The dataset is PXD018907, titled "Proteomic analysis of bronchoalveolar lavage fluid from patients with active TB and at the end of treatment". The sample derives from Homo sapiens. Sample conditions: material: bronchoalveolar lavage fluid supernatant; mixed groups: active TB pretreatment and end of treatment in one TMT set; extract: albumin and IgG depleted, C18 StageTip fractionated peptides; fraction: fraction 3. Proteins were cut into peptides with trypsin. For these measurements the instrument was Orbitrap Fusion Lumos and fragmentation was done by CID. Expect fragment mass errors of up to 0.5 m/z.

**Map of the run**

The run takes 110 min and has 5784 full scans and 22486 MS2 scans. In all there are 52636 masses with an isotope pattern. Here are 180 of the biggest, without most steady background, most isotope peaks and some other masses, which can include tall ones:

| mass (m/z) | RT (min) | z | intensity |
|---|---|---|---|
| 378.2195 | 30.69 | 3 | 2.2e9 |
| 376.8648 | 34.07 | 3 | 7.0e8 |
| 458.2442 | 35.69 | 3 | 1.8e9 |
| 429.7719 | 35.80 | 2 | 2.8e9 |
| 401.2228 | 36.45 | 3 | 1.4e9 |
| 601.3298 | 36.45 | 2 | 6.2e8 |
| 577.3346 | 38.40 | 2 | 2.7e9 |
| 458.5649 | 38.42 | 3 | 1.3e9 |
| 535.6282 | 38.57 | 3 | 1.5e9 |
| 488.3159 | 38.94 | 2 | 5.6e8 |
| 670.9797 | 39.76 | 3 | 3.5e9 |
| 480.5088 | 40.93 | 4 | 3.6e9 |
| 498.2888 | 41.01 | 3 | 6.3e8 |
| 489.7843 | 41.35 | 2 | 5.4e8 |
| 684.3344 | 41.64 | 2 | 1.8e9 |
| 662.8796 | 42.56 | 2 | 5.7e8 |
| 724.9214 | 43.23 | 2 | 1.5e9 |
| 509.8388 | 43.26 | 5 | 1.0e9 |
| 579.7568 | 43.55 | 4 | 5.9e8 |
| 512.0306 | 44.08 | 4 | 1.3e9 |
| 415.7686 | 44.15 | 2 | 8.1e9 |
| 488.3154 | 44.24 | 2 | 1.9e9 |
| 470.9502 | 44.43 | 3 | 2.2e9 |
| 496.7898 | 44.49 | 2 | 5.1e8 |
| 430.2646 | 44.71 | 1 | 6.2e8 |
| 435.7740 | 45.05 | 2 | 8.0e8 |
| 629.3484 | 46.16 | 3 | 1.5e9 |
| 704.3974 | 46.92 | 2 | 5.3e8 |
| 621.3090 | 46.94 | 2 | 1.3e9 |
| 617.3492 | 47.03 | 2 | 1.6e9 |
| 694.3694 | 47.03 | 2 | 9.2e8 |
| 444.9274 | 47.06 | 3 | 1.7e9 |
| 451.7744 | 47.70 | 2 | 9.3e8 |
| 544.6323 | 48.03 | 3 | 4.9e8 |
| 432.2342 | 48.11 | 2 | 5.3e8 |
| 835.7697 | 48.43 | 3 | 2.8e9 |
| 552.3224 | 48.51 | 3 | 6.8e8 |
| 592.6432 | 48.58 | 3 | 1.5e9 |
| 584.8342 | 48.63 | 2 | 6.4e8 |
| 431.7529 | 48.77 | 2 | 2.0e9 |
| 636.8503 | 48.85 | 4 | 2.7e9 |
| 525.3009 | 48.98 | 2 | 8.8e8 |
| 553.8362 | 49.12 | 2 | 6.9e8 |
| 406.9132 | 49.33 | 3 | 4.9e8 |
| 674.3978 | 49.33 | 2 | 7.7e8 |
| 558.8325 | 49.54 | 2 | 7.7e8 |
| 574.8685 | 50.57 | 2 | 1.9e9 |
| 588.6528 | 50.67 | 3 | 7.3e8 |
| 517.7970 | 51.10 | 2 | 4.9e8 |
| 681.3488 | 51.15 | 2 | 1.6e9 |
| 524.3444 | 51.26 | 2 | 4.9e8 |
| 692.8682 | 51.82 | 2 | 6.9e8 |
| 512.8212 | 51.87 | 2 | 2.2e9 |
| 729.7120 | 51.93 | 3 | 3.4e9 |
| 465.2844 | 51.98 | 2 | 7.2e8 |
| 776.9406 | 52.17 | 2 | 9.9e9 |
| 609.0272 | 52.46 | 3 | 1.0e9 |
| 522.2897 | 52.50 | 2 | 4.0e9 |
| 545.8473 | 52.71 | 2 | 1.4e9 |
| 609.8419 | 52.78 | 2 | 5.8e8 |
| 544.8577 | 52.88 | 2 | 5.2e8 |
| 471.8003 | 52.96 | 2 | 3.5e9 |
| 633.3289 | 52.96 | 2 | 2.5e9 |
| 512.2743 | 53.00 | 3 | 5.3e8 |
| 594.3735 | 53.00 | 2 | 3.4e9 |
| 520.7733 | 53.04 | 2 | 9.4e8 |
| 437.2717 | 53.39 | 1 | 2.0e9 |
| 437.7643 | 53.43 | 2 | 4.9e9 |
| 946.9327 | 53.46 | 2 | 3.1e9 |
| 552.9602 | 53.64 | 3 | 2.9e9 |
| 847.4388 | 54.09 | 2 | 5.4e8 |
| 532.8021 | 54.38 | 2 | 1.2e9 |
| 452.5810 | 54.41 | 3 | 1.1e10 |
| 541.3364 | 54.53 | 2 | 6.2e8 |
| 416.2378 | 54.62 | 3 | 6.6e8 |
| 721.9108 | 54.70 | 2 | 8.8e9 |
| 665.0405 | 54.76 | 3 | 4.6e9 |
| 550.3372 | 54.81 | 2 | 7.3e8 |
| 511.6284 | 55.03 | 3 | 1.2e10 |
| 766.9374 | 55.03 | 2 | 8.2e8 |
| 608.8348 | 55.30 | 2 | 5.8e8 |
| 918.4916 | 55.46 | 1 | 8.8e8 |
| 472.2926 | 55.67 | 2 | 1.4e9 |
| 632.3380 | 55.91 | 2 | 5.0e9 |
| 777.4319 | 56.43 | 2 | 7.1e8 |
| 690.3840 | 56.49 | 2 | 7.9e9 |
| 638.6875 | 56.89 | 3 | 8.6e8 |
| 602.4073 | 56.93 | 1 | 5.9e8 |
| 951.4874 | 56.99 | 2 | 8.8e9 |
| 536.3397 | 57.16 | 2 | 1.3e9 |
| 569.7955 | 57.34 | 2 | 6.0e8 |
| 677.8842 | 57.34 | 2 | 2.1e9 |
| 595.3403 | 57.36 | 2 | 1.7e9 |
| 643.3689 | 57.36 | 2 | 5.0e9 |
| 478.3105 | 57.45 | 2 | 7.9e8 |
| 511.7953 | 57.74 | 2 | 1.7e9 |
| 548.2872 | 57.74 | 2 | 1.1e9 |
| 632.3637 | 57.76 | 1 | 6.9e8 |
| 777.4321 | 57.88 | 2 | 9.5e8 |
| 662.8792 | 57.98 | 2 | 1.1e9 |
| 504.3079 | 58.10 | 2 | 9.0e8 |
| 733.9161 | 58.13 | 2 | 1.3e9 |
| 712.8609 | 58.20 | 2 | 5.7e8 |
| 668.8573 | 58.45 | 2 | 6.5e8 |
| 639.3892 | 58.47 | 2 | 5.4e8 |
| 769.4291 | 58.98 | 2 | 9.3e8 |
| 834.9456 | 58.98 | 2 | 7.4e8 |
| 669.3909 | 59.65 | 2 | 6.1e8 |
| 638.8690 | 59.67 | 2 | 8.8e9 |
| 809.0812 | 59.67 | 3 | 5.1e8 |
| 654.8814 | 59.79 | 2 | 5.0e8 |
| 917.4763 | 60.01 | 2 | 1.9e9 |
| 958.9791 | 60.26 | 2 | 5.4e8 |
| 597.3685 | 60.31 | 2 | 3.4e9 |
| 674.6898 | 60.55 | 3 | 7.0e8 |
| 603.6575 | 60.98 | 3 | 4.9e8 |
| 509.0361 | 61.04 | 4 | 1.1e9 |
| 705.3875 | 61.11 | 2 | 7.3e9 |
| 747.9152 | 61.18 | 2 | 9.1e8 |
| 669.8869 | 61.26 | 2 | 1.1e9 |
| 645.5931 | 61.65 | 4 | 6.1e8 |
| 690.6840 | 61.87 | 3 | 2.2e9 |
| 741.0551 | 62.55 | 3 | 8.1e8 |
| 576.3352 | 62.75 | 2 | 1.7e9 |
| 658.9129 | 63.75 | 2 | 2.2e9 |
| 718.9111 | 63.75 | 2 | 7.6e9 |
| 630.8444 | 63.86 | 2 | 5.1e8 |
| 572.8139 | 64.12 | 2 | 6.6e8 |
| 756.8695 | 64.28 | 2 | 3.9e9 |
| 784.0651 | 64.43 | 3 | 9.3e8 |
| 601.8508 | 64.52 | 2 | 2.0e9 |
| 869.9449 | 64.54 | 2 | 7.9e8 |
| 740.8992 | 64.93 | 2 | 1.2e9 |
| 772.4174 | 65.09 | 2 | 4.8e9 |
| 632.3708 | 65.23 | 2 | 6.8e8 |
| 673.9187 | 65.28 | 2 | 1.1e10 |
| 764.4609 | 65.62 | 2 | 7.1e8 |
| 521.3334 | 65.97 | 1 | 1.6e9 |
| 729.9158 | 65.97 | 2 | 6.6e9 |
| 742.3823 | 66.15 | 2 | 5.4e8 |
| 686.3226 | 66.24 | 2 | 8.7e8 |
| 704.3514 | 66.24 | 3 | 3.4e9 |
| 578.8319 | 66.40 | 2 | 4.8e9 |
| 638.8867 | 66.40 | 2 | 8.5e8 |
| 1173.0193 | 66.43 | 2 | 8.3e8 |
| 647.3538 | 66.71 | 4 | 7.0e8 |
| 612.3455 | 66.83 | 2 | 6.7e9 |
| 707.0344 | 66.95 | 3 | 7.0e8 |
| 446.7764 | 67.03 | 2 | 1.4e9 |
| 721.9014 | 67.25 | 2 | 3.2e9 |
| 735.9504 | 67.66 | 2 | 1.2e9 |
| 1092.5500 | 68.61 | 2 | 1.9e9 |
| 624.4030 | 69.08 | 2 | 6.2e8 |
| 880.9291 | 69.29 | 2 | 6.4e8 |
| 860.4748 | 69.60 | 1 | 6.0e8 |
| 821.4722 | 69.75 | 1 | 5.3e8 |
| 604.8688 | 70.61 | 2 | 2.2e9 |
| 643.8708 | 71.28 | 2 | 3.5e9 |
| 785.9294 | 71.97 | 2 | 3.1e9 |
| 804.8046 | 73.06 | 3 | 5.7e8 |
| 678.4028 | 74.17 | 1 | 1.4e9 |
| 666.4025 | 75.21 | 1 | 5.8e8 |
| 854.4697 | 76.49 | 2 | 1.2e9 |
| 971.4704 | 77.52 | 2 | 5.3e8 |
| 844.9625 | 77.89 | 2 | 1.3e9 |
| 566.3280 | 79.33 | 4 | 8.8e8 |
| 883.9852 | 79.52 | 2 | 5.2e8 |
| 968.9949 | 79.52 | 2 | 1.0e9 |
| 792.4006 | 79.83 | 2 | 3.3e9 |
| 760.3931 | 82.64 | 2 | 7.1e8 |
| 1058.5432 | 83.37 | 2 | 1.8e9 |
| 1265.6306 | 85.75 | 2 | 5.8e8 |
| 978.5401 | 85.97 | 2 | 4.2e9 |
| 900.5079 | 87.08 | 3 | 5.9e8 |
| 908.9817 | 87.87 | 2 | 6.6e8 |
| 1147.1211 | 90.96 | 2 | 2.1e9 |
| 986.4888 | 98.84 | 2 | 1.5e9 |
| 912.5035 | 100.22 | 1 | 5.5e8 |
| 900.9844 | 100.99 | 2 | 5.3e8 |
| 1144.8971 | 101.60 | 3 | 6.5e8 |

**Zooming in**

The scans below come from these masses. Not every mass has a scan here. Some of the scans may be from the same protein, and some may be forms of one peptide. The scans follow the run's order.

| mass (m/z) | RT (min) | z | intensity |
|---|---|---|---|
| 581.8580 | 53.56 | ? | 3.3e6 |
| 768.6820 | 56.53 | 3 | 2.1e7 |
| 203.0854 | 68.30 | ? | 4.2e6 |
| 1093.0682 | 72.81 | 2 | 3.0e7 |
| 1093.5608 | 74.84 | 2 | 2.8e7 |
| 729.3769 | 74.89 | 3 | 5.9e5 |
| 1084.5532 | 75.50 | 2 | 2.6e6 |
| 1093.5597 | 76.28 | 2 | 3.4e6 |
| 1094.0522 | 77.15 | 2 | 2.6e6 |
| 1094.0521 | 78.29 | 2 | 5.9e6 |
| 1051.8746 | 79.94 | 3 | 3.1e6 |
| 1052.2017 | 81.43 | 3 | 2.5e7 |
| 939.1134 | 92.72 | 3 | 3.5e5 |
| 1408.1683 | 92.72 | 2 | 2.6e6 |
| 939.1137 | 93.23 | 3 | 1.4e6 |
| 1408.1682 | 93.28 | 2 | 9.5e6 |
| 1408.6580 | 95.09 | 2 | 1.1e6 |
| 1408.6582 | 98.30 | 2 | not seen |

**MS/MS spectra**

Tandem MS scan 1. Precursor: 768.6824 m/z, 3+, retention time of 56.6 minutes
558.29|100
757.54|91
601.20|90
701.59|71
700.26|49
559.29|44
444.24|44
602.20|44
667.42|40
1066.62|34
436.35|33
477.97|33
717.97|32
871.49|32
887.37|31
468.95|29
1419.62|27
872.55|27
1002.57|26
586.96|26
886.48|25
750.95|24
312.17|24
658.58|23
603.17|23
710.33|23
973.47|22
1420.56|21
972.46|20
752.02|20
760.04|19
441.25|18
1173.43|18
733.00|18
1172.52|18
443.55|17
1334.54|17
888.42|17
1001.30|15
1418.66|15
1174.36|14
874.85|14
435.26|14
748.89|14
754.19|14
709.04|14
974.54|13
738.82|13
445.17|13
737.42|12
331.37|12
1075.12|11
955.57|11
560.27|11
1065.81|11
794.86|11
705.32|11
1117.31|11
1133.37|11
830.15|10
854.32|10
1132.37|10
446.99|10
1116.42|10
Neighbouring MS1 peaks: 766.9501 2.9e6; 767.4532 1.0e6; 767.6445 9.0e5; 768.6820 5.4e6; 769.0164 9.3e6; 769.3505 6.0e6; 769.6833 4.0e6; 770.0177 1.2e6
Hits:
- (+229.16)-TINPDTTC(+57.02)GNDWVC(+57.02)EHR | 0.99
Source protein: Alpha-amylase 1A (AMY1A, P0DUB6) (or a close relative)
Explained peaks:
312.17,y2
441.25,y3
601.20,y4
700.26,y5
886.48,y6
1001.30,y7
586.96,y9 2+
444.24,b2
871.49,b6
436.35,b6 2+
972.46,b7
1132.37,b8
1418.66,b11
558.29,b3 or y8 2+
1172.52,y9 or b9-NH3
445.17,b2 isotope
602.20,y4 isotope

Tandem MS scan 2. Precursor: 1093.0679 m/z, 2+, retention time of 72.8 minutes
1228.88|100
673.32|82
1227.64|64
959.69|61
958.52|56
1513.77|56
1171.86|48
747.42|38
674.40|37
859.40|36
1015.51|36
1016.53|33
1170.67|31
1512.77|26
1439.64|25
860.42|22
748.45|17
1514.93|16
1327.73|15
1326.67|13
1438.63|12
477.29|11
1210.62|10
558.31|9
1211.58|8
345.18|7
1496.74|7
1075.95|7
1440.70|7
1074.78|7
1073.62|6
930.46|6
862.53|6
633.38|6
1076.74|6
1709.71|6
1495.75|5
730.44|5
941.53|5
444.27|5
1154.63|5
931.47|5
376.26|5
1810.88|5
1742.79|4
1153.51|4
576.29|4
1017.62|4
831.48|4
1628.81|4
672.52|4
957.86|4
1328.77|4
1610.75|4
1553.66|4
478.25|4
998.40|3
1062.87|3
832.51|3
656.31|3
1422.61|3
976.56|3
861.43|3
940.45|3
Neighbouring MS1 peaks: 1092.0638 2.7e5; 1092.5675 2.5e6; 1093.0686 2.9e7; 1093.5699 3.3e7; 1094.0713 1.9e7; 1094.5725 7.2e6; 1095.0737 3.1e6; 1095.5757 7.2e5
Hits:
- (+229.16)-DVNDWVGPPNDNGVTK(+229.16) | 0.99
Source protein: Alpha-amylase 1A (AMY1A, P0DUB6)
Explained peaks:
376.26,y1
477.29,y2
576.29,y3
633.38,y4
747.42,y5
862.53,y6
976.56,y7
1073.62,y8
1170.67,y9
1227.64,y10
1326.67,y11
1512.77,y12
345.18,b1
444.27,b2
558.31,b3
673.32,b4
859.40,b5
958.52,b6
1015.51,b7
1438.63,b11
730.44,y5-NH3
1153.51,y9-NH3
1210.62,y10-NH3
1495.75,y12-NH3
1610.75,y13-NH3
656.31,b4-NH3
940.45,b6-H2O
941.53,b6-NH3
998.40,b7-NH3
831.48,a5
930.46,a6
478.25,y2 isotope
674.40,b4 isotope
748.45,y5 isotope
860.42,b5 isotope
1211.58,y10-NH3 isotope

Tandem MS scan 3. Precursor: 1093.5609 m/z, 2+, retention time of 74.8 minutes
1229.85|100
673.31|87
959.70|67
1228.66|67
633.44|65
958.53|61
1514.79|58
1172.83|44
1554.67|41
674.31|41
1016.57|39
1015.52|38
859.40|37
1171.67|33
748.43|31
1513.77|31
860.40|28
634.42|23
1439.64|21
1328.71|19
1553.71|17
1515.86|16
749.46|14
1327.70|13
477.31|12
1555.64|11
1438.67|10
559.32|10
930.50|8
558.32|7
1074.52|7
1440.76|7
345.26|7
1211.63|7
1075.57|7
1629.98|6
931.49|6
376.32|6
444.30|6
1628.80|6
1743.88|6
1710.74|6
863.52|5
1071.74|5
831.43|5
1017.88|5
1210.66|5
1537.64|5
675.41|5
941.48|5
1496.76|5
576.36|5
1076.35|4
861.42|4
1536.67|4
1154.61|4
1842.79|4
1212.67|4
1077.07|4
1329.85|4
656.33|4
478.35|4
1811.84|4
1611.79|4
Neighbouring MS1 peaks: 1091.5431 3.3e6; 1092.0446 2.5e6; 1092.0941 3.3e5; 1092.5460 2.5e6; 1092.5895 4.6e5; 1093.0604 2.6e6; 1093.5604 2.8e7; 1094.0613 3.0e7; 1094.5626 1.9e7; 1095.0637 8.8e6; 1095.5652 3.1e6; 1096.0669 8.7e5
Against scan 2, the neutral mass is about 0.99 Da heavier. Shared peaks include scan 2's b5, b6, b7, b11, y1, y2, y3 and y4.
Hits:
- (+229.16)-DVNDWVGPPNDN(+0.98)GVTK(+229.16) | 0.99
Source protein: Alpha-amylase 1A (AMY1A, P0DUB6)
Explained peaks:
376.32,y1
477.31,y2
576.36,y3
633.44,y4
748.43,y5
863.52,y6
1074.52,y8
1171.67,y9
1228.66,y10
1327.70,y11
1513.77,y12
1628.80,y13
345.26,b1
444.30,b2
558.32,b3
673.31,b4
859.40,b5
958.53,b6
1015.52,b7
1438.67,b11
1553.71,b12
559.32,y3-NH3
1154.61,y9-NH3
1210.66,y10-H2O
1211.63,y10-NH3
1496.76,y12-NH3
1611.79,y13-NH3
656.33,b4-NH3
941.48,b6-NH3
1536.67,b12-NH3
831.43,a5
930.50,a6
478.35,y2 isotope
634.42,y4 isotope
674.31,b4 isotope
749.46,y5 isotope
1212.67,y10-NH3 isotope
1537.64,b12-NH3 isotope
1629.98,y13 isotope

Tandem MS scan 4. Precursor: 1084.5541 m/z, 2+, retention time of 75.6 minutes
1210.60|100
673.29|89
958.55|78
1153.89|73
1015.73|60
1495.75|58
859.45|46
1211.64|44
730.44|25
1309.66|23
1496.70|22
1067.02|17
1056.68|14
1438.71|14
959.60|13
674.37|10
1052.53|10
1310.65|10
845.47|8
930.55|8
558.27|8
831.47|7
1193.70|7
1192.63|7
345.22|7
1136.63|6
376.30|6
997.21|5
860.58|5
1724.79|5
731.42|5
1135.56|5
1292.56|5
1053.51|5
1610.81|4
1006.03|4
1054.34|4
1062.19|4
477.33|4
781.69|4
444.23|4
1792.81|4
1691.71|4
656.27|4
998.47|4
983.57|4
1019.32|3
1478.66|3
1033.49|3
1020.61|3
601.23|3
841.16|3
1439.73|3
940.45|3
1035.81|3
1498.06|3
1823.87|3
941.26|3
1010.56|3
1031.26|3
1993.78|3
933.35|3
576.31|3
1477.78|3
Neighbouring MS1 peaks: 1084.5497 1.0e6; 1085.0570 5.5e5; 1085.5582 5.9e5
Against scan 2, this peptide measures about 17.03 Da lighter. Shared peaks include that scan's b4, b5, b6, b7, b11, y1, y2 and y3. Shifted by that mass: scan 2's y5 to 730.44, y6 to 845.47, y8 to 1056.68, y9 to 1153.89, y10 to 1210.60.
Hits:
- (+229.16)-DVNDWVGPPNDN(-17.03)GVTK(+229.16) | 0.75
Source protein: Alpha-amylase 1A (AMY1A, P0DUB6), if the peptide is right
Explained peaks:
376.30,y1
477.33,y2
576.31,y3
730.44,y5
845.47,y6
1056.68,y8
1153.89,y9
1210.60,y10
1309.66,y11
1495.75,y12
1610.81,y13
1724.79,y14
1823.87,y15
345.22,b1
444.23,b2
558.27,b3
673.29,b4
859.45,b5
958.55,b6
1015.73,b7
1438.71,b11
1691.71,b14
1792.81,b15
1135.56,y9-H2O
1136.63,y9-NH3
1193.70,y10-NH3
1292.56,y11-NH3
1477.78,y12-H2O
1478.66,y12-NH3
656.27,b4-NH3
940.45,b6-H2O
998.47,b7-NH3
831.47,a5
930.55,a6
674.37,b4 isotope
731.42,y5 isotope
860.58,b5 isotope
1211.64,y10 isotope
1310.65,y11 isotope
1439.73,b11 isotope
1496.70,y12 isotope

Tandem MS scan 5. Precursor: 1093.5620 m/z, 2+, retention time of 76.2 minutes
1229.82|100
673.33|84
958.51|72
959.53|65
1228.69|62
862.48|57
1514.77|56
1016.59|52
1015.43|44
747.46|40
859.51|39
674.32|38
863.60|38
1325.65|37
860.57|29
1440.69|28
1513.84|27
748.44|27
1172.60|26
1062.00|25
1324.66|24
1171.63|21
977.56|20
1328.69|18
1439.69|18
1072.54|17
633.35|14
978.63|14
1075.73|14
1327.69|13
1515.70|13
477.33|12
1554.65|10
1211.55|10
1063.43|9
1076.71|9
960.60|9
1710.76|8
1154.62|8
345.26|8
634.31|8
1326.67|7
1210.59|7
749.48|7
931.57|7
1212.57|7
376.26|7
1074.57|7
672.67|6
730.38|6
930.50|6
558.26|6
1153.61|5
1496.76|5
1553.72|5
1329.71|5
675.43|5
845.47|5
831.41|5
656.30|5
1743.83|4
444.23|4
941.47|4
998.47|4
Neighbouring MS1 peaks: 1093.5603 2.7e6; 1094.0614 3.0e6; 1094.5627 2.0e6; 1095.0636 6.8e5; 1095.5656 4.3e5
The same precursor as scan 3. A modification may sit on another residue here, which would move the fragments between the two sites. Recurring here: that scan's y1, y2, y4, y8, y9, y10, y11 and y12.
Hits:
- (+229.16)-DVNDWVGPPN(+0.98)DNGVTK(+229.16) | 0.99
Source protein: Alpha-amylase 1A (AMY1A, P0DUB6)
Explained peaks:
376.26,y1
477.33,y2
633.35,y4
747.46,y5
862.48,y6
977.56,y7
1074.57,y8
1171.63,y9
1228.69,y10
1327.69,y11
1513.84,y12
345.26,b1
444.23,b2
558.26,b3
673.33,b4
859.51,b5
958.51,b6
1015.43,b7
1324.66,b10
1439.69,b11
1553.72,b12
730.38,y5-NH3
845.47,y6-NH3
1153.61,y9-H2O
1154.62,y9-NH3
1210.59,y10-H2O
1211.55,y10-NH3
1496.76,y12-NH3
656.30,b4-NH3
941.47,b6-NH3
998.47,b7-NH3
831.41,a5
930.50,a6
634.31,y4 isotope
674.32,b4 isotope
863.60,y6 isotope
978.63,y7 isotope
1212.57,y10-NH3 isotope

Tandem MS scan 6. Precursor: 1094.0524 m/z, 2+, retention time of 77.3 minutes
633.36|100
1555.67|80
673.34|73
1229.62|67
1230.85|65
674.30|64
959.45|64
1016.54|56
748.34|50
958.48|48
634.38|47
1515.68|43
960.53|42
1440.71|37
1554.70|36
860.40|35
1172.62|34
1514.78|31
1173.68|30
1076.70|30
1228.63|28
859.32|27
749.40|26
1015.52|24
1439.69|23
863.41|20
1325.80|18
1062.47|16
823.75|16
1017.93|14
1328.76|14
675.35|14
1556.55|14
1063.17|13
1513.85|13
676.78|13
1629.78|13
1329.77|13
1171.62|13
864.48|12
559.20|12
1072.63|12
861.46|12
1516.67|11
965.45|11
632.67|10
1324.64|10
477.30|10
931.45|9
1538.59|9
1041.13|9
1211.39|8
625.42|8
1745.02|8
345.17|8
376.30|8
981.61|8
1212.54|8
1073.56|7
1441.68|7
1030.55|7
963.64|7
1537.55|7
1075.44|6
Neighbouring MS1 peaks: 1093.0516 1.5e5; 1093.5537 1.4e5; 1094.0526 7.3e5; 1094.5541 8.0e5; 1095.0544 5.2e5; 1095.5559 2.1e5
Against scan 5, the neutral mass is about 0.98 Da heavier. Shared peaks include scan 5's b5, b6, b7, b10, b11, y1, y2 and y4.
Hits:
- (+229.16)-DVNDWVGPPN(+0.98)DN(+0.98)GVTK(+229.16) | 0.95
Source protein: Alpha-amylase 1A (AMY1A, P0DUB6)
Explained peaks:
376.30,y1
477.30,y2
633.36,y4
748.34,y5
863.41,y6
1075.44,y8
1172.62,y9
1229.62,y10
1328.76,y11
1514.78,y12
1629.78,y13
345.17,b1
673.34,b4
859.32,b5
958.48,b6
1015.52,b7
1324.64,b10
1439.69,b11
1554.70,b12
1537.55,b12-NH3
634.38,y4 isotope
749.40,y5 isotope
864.48,y6 isotope
1173.68,y9 isotope
1329.77,y11 isotope

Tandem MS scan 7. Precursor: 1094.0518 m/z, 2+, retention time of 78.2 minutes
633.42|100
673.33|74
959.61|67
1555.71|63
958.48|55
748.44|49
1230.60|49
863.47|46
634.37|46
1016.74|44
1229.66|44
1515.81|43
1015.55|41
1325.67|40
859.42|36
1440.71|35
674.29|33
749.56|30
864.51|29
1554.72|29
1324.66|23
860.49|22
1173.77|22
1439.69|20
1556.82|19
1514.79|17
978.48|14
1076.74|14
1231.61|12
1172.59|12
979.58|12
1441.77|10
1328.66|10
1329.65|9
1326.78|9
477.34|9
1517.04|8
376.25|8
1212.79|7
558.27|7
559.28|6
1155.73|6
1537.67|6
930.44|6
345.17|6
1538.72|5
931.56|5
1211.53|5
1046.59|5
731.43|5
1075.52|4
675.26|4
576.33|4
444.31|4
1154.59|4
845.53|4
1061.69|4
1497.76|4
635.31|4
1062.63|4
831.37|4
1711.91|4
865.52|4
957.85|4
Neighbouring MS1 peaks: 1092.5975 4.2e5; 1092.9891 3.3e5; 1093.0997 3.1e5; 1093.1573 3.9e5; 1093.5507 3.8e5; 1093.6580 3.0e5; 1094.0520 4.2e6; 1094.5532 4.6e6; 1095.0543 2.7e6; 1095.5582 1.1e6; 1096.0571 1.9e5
Same precursor as scan 6. The peaks in common include scan 6's y4, y5, y6, y8, y9, y10, y11 and y12.
Hits:
- (+229.16)-DVNDWVGPPN(+0.98)DN(+0.98)GVTK(+229.16) | 0.99
Source protein: Alpha-amylase 1A (AMY1A, P0DUB6)
Explained peaks:
376.25,y1
477.34,y2
576.33,y3
633.42,y4
748.44,y5
863.47,y6
978.48,y7
1075.52,y8
1172.59,y9
1229.66,y10
1328.66,y11
1514.79,y12
345.17,b1
444.31,b2
558.27,b3
673.33,b4
859.42,b5
958.48,b6
1015.55,b7
1324.66,b10
1439.69,b11
1554.72,b12
731.43,y5-NH3
845.53,y6-H2O
1154.59,y9-H2O
1155.73,y9-NH3
1211.53,y10-H2O
1497.76,y12-NH3
1537.67,b12-NH3
831.37,a5
930.44,a6
634.37,y4 isotope
674.29,b4 isotope
749.56,y5 isotope
860.49,b5 isotope
864.51,y6 isotope
1329.65,y11 isotope
1538.72,b12-NH3 isotope

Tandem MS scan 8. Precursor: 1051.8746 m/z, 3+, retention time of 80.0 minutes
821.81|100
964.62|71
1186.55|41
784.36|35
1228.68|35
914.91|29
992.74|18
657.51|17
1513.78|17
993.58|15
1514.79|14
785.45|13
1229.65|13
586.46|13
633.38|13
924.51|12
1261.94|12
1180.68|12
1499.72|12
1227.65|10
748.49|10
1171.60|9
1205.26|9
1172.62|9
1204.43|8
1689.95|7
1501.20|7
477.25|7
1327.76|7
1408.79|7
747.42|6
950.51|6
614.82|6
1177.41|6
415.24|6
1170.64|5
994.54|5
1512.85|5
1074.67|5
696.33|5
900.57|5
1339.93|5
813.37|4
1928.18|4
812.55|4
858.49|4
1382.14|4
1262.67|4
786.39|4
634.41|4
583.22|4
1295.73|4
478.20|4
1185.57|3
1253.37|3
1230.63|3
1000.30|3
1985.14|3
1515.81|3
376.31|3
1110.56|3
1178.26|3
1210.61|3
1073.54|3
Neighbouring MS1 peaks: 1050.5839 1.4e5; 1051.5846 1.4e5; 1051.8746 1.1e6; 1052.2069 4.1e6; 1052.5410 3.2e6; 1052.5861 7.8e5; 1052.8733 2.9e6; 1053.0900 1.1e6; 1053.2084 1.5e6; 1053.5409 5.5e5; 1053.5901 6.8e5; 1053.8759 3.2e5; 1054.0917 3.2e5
Compared with scan 6, the neutral mass is about 966.51 Da heavier. The peaks in common include that scan's y1, y2 and y4.
Hits:
- (+229.16)-YFEN(+0.98)GK(+229.16)DVNDWVGPPNDNGVTK(+229.16) | 0.90
Source protein: Alpha-amylase 1A (AMY1A, P0DUB6)
Explained peaks:
376.31,y1
477.25,y2
633.38,y4
747.42,y5
1073.54,y8
1170.64,y9
1227.65,y10
1512.85,y12
1185.57,y18 2+
784.36,b4
657.51,b7 2+
821.81,b10 2+
914.91,b11 2+
992.74,b13 2+
1210.61,y10-NH3
1180.68,b6-H2O
1295.73,b7-H2O
813.37,a5
634.41,y4 isotope
785.45,b4 isotope

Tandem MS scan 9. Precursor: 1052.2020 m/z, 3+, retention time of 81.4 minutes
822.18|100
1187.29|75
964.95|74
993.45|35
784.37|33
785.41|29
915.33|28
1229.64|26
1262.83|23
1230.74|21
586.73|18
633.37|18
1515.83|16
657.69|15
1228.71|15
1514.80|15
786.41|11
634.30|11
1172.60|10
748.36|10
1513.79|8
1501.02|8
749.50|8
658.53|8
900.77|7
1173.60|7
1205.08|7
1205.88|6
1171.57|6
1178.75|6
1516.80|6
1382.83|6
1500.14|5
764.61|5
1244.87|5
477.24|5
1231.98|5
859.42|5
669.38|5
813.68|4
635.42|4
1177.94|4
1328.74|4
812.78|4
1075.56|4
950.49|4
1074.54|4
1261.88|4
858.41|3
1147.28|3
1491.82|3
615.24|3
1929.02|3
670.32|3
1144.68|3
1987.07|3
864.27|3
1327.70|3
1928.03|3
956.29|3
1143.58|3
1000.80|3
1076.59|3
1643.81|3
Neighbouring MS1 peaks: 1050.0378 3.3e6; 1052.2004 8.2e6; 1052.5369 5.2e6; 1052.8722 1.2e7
Compared with scan 8, this peptide measures about 0.98 Da heavier. Shared peaks include scan 8's b4, b7 2+, y2 and y4.
Hits:
- (+229.16)-YFEN(+0.98)GK(+229.16)DVNDWVGPPNDN(+0.98)GVTK(+229.16) | 0.70
- (+229.16)-YFENGK(+229.16)DVNDWVGPPN(+0.98)DN(+0.98)GVTK(+229.16) | 0.05
The site of the modification is ambiguous.
Source protein: Alpha-amylase 1A (AMY1A, P0DUB6), if the peptide is right
Explained peaks (first sequence):
477.24,y2
633.37,y4
748.36,y5
1074.54,y8
1171.57,y9
586.73,y9 2+
1228.71,y10
1327.70,y11
1513.79,y12
669.38,b3
784.37,b4
657.69,b7 2+
1261.88,b18 2+

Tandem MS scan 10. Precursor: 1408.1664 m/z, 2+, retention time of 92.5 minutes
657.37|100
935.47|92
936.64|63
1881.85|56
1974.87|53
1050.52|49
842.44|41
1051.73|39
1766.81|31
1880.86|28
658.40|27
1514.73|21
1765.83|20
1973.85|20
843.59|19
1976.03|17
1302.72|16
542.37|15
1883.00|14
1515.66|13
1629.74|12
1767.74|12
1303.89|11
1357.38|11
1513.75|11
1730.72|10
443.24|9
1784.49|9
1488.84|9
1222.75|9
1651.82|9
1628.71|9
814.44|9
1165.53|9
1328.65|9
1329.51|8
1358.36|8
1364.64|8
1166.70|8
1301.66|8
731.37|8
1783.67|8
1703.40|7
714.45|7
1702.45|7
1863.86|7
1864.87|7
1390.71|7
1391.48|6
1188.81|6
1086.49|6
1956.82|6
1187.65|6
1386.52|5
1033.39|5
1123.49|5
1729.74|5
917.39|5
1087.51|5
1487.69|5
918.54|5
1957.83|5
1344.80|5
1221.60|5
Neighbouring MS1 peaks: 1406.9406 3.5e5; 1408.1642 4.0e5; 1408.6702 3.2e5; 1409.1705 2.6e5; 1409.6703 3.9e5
Hits:
- (+229.16)-NVVDGQPFTNWYDN(+0.98)GSNQVAFGR | 0.99
Source protein: Alpha-amylase 1A (AMY1A, P0DUB6) (or a close relative)
Explained peaks:
935.47,y9
1050.52,y10
1165.53,y11
1328.65,y12
1514.73,y13
1628.71,y14
1729.74,y15
1973.85,y17
443.24,b2
542.37,b3
657.37,b4
714.45,b5
842.44,b6
1086.49,b8
1187.65,b9
1301.66,b10
1487.69,b11
1765.83,b13
1880.86,b14
917.39,y9-H2O
1033.39,y10-NH3
1956.82,y17-NH3
1863.86,b14-NH3
814.44,a6
658.40,b4 isotope
843.59,b6 isotope
936.64,y9 isotope
1087.51,b8 isotope
1329.51,y12 isotope
1515.66,y13 isotope
1864.87,b14-NH3 isotope
1957.83,y17-NH3 isotope

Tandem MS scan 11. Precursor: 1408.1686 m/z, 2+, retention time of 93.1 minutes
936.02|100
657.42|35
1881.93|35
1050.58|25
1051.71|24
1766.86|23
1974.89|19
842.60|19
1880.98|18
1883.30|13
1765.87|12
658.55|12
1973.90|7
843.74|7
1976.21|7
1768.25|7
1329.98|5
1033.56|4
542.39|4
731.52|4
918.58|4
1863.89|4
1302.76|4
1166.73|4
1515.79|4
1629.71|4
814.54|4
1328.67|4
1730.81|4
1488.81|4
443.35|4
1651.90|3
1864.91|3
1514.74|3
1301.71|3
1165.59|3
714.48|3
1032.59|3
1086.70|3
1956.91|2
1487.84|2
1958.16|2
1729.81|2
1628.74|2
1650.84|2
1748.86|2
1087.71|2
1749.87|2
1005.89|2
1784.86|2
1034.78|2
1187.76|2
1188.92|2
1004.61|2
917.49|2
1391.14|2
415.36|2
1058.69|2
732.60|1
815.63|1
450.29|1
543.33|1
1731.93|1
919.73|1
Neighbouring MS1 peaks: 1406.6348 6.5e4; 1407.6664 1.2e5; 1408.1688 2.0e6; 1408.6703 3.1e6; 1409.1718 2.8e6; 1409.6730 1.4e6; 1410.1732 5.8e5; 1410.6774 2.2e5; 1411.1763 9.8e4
The same precursor as scan 10. Recurring here: that scan's b14, y10, y11, y12, y13, y14, y15 and y17.
Hits:
- (+229.16)-NVVDGQPFTNWYDN(+0.98)GSNQVAFGR | 0.98
Source protein: Alpha-amylase 1A (AMY1A, P0DUB6) (or a close relative)
Explained peaks:
450.29,y4
1050.58,y10
1165.59,y11
1328.67,y12
1514.74,y13
1628.74,y14
1729.81,y15
1973.90,y17
443.35,b2
542.39,b3
657.42,b4
714.48,b5
842.60,b6
1086.70,b8
1187.76,b9
1301.71,b10
1487.84,b11
1650.84,b12
1765.87,b13
1880.98,b14
917.49,y9-H2O
918.58,y9-NH3
1032.59,y10-H2O
1033.56,y10-NH3
1956.91,y17-NH3
1748.86,b13-NH3
1863.89,b14-NH3
415.36,a2
814.54,a6
543.33,b3 isotope
658.55,b4 isotope
843.74,b6 isotope
919.73,y9-NH3 isotope
1087.71,b8 isotope
1515.79,y13 isotope
1749.87,b13-NH3 isotope
1864.91,b14-NH3 isotope

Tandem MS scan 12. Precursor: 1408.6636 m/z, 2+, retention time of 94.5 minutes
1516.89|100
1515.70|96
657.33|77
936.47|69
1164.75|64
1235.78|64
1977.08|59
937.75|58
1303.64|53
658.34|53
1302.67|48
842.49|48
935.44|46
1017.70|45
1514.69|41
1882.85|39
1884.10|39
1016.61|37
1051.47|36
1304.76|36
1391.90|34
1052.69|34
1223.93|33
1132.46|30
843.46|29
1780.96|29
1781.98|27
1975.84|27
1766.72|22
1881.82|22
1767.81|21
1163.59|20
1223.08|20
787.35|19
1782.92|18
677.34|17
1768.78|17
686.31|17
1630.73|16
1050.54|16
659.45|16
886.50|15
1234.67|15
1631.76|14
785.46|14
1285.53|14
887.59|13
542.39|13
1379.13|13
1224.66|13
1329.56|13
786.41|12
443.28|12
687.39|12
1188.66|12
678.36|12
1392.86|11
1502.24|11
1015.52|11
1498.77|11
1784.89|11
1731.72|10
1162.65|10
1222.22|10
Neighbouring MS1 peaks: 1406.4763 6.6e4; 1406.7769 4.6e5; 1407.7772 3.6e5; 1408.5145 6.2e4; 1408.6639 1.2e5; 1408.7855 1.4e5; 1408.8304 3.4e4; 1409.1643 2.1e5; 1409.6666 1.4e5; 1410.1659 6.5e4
Relative to scan 11, this peptide measures about 0.99 Da heavier. Recurring here: scan 11's b2, b3, b4, b6, y10 and y13.
Hits:
- (+229.16)-NVVDGQPFTN(+0.98)WYDN(+0.98)GSNQVAFGR | 0.80
Source protein: Alpha-amylase 1A (AMY1A, P0DUB6) (or a close relative), if the peptide is right
Explained peaks:
677.34,y6
935.44,y9
1050.54,y10
1514.69,y13
443.28,b2
542.39,b3
657.33,b4
842.49,b6
1302.67,b10
1766.72,b13
1881.82,b14
1285.53,b10-NH3
843.46,b6 isotope
1767.81,b13 isotope

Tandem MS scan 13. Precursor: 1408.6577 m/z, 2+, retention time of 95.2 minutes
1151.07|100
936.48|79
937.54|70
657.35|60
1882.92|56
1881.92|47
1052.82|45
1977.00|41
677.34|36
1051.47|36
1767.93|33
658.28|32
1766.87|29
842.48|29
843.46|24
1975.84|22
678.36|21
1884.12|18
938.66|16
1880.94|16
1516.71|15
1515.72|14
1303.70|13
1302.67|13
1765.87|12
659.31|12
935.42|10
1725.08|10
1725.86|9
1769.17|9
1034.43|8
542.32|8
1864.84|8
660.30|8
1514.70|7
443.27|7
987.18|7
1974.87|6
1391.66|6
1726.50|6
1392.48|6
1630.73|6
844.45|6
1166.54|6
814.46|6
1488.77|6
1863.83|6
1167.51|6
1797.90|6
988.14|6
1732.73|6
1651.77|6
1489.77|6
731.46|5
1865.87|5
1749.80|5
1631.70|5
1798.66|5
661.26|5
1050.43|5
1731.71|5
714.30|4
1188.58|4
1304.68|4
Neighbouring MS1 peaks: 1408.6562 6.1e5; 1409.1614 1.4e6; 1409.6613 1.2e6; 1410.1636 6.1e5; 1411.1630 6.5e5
Hits:
- (+229.16)-NVVDGQPFTNWYDN(+0.98)GSN(+0.98)QVAFGR | 0.35
- (+229.16)-NVVDGQPFTN(+0.98)WYDN(+0.98)GSNQVAFGR | 0.15
- (+229.16)-NVVDGQPFTN(+0.98)WYDNGSN(+0.98)QVAFGR | 0.10
The site of the modification is ambiguous.
Source protein: Alpha-amylase 1A (AMY1A, P0DUB6) (or a close relative), if the peptide is right
Explained peaks (first sequence):
677.34,y6
936.48,y9
1051.47,y10
1166.54,y11
1515.72,y13
1974.87,y17
443.27,b2
542.32,b3
657.35,b4
714.30,b5
842.48,b6
1765.87,b13
1880.94,b14
1034.43,y10-NH3
1863.83,b14-NH3
814.46,a6
658.28,b4 isotope
1516.71,y13 isotope
1864.84,b14-NH3 isotope

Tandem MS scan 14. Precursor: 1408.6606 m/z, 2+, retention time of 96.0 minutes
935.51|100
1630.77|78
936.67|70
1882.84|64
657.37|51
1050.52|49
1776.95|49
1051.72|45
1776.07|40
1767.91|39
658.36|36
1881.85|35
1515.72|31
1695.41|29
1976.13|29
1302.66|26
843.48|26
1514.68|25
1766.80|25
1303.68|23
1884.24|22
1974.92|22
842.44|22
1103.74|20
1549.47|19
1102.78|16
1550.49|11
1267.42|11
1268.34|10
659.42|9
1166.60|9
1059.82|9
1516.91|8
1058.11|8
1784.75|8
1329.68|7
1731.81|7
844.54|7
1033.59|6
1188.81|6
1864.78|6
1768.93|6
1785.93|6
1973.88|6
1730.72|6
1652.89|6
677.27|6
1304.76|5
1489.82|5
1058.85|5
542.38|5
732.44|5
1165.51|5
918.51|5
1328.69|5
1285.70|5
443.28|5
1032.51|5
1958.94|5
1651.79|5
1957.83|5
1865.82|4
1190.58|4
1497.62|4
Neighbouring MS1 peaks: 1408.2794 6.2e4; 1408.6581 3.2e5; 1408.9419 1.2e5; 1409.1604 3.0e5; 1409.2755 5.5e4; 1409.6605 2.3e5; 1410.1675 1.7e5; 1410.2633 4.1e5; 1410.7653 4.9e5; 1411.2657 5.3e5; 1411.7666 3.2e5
Relative to scan 11, this peptide measures about 0.98 Da heavier. Shared peaks include scan 11's b2, b3, b4, b6, y10, y11, y12 and y13.
Hits:
- (+229.16)-NVVDGQPFTN(+0.98)WYDN(+0.98)GSNQVAFGR | 0.90
Source protein: Alpha-amylase 1A (AMY1A, P0DUB6) (or a close relative)
Explained peaks:
677.27,y6
935.51,y9
1050.52,y10
1165.51,y11
1328.69,y12
1514.68,y13
1730.72,y15
1974.92,y17
443.28,b2
542.38,b3
657.37,b4
842.44,b6
1302.66,b10
1651.79,b12
1766.80,b13
1881.85,b14
918.51,y9-NH3
1032.51,y10-H2O
1033.59,y10-NH3
1497.62,y13-NH3
1957.83,y17-NH3
1285.70,b10-NH3
1864.78,b14-NH3
936.67,y9 isotope
1303.68,b10 isotope
1652.89,b12 isotope
1731.81,y15 isotope
1865.82,b14-NH3 isotope
1958.94,y17-NH3 isotope

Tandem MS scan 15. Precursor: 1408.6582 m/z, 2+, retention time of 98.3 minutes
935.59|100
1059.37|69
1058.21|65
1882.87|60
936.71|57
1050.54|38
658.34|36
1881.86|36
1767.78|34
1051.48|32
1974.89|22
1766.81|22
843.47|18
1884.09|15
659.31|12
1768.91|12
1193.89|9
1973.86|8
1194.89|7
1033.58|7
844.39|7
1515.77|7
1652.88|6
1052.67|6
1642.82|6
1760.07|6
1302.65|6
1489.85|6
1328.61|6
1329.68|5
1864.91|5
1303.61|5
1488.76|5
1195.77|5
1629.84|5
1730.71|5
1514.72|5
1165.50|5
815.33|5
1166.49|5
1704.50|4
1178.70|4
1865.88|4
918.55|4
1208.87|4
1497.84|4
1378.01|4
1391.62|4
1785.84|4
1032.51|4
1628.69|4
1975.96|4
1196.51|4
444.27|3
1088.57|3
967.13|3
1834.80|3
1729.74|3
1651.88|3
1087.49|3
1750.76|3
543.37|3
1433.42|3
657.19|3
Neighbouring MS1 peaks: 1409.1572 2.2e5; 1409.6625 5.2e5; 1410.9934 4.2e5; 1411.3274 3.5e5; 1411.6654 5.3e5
Same precursor as scan 14, but 2 min later. A modification may sit on another residue here, which would move the fragments between the two sites. Shared peaks include scan 14's b12, b13, b14, y9, y10, y11, y12 and y13.
Hits:
- (+229.16)-N(+0.98)VVDGQPFTNWYDN(+0.98)GSNQVAFGR | 0.95
Source protein: Alpha-amylase 1A (AMY1A, P0DUB6) (or a close relative)
Explained peaks:
935.59,y9
1050.54,y10
1165.50,y11
1328.61,y12
1514.72,y13
1628.69,y14
1729.74,y15
1973.86,y17
444.27,b2
543.37,b3
658.34,b4
843.47,b6
1087.49,b8
1302.65,b10
1488.76,b11
1651.88,b12
1766.81,b13
1881.86,b14
918.55,y9-NH3
1032.51,y10-H2O
1864.91,b14-NH3
659.31,b4 isotope
844.39,b6 isotope
936.71,y9 isotope
1303.61,b10 isotope
1329.68,y12 isotope
1489.85,b11 isotope
1629.84,y14 isotope
1865.88,b14-NH3 isotope

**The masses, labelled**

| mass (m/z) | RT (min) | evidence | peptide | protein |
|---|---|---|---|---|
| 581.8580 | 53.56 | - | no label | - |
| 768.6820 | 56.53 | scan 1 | (+229.16)-TINPDTTC(+57.02)GNDWVC(+57.02)EHR | AMY1A (or a close relative) |
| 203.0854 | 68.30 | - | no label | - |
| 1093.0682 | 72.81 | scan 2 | (+229.16)-DVNDWVGPPNDNGVTK(+229.16) | AMY1A |
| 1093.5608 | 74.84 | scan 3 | (+229.16)-DVNDWVGPPNDN(+0.98)GVTK(+229.16) | AMY1A |
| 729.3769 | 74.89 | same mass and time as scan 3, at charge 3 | (+229.16)-DVNDWVGPPNDN(+0.98)GVTK(+229.16) | AMY1A |
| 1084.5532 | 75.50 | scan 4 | (+229.16)-DVNDWVGPPNDN(-17.03)GVTK(+229.16) (uncertain) | AMY1A, if the peptide is right |
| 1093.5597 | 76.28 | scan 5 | (+229.16)-DVNDWVGPPN(+0.98)DNGVTK(+229.16) | AMY1A |
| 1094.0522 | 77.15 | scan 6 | (+229.16)-DVNDWVGPPN(+0.98)DN(+0.98)GVTK(+229.16) | AMY1A |
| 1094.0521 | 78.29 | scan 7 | (+229.16)-DVNDWVGPPN(+0.98)DN(+0.98)GVTK(+229.16) | AMY1A |
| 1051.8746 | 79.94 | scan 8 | (+229.16)-YFEN(+0.98)GK(+229.16)DVNDWVGPPNDNGVTK(+229.16) | AMY1A |
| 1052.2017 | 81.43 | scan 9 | (+229.16)-YFEN(+0.98)GK(+229.16)DVNDWVGPPNDN(+0.98)GVTK(+229.16) (uncertain) | AMY1A, if the peptide is right |
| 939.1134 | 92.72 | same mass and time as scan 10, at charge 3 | (+229.16)-NVVDGQPFTNWYDN(+0.98)GSNQVAFGR | AMY1A (or a close relative) |
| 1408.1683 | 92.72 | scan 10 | (+229.16)-NVVDGQPFTNWYDN(+0.98)GSNQVAFGR | AMY1A (or a close relative) |
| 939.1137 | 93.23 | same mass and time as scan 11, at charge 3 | (+229.16)-NVVDGQPFTNWYDN(+0.98)GSNQVAFGR | AMY1A (or a close relative) |
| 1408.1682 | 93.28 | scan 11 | (+229.16)-NVVDGQPFTNWYDN(+0.98)GSNQVAFGR | AMY1A (or a close relative) |
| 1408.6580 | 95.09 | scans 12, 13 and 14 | (+229.16)-NVVDGQPFTN(+0.98)WYDN(+0.98)GSNQVAFGR | AMY1A (or a close relative) |
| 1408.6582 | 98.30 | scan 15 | (+229.16)-N(+0.98)VVDGQPFTNWYDN(+0.98)GSNQVAFGR | AMY1A (or a close relative) |

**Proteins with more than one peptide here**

- Scans 1, 2, 3, 5, 6, 7, 8, 10, 11, 14 and 15: 4 peptides of Alpha-amylase 1A (AMY1A, P0DUB6). These scans cover residues 362-383, 386-402 and 414-436 of its 511 residues. 2 of the peptides could also come from a close relative. Scans 4, 9, 12 and 13 may belong here too.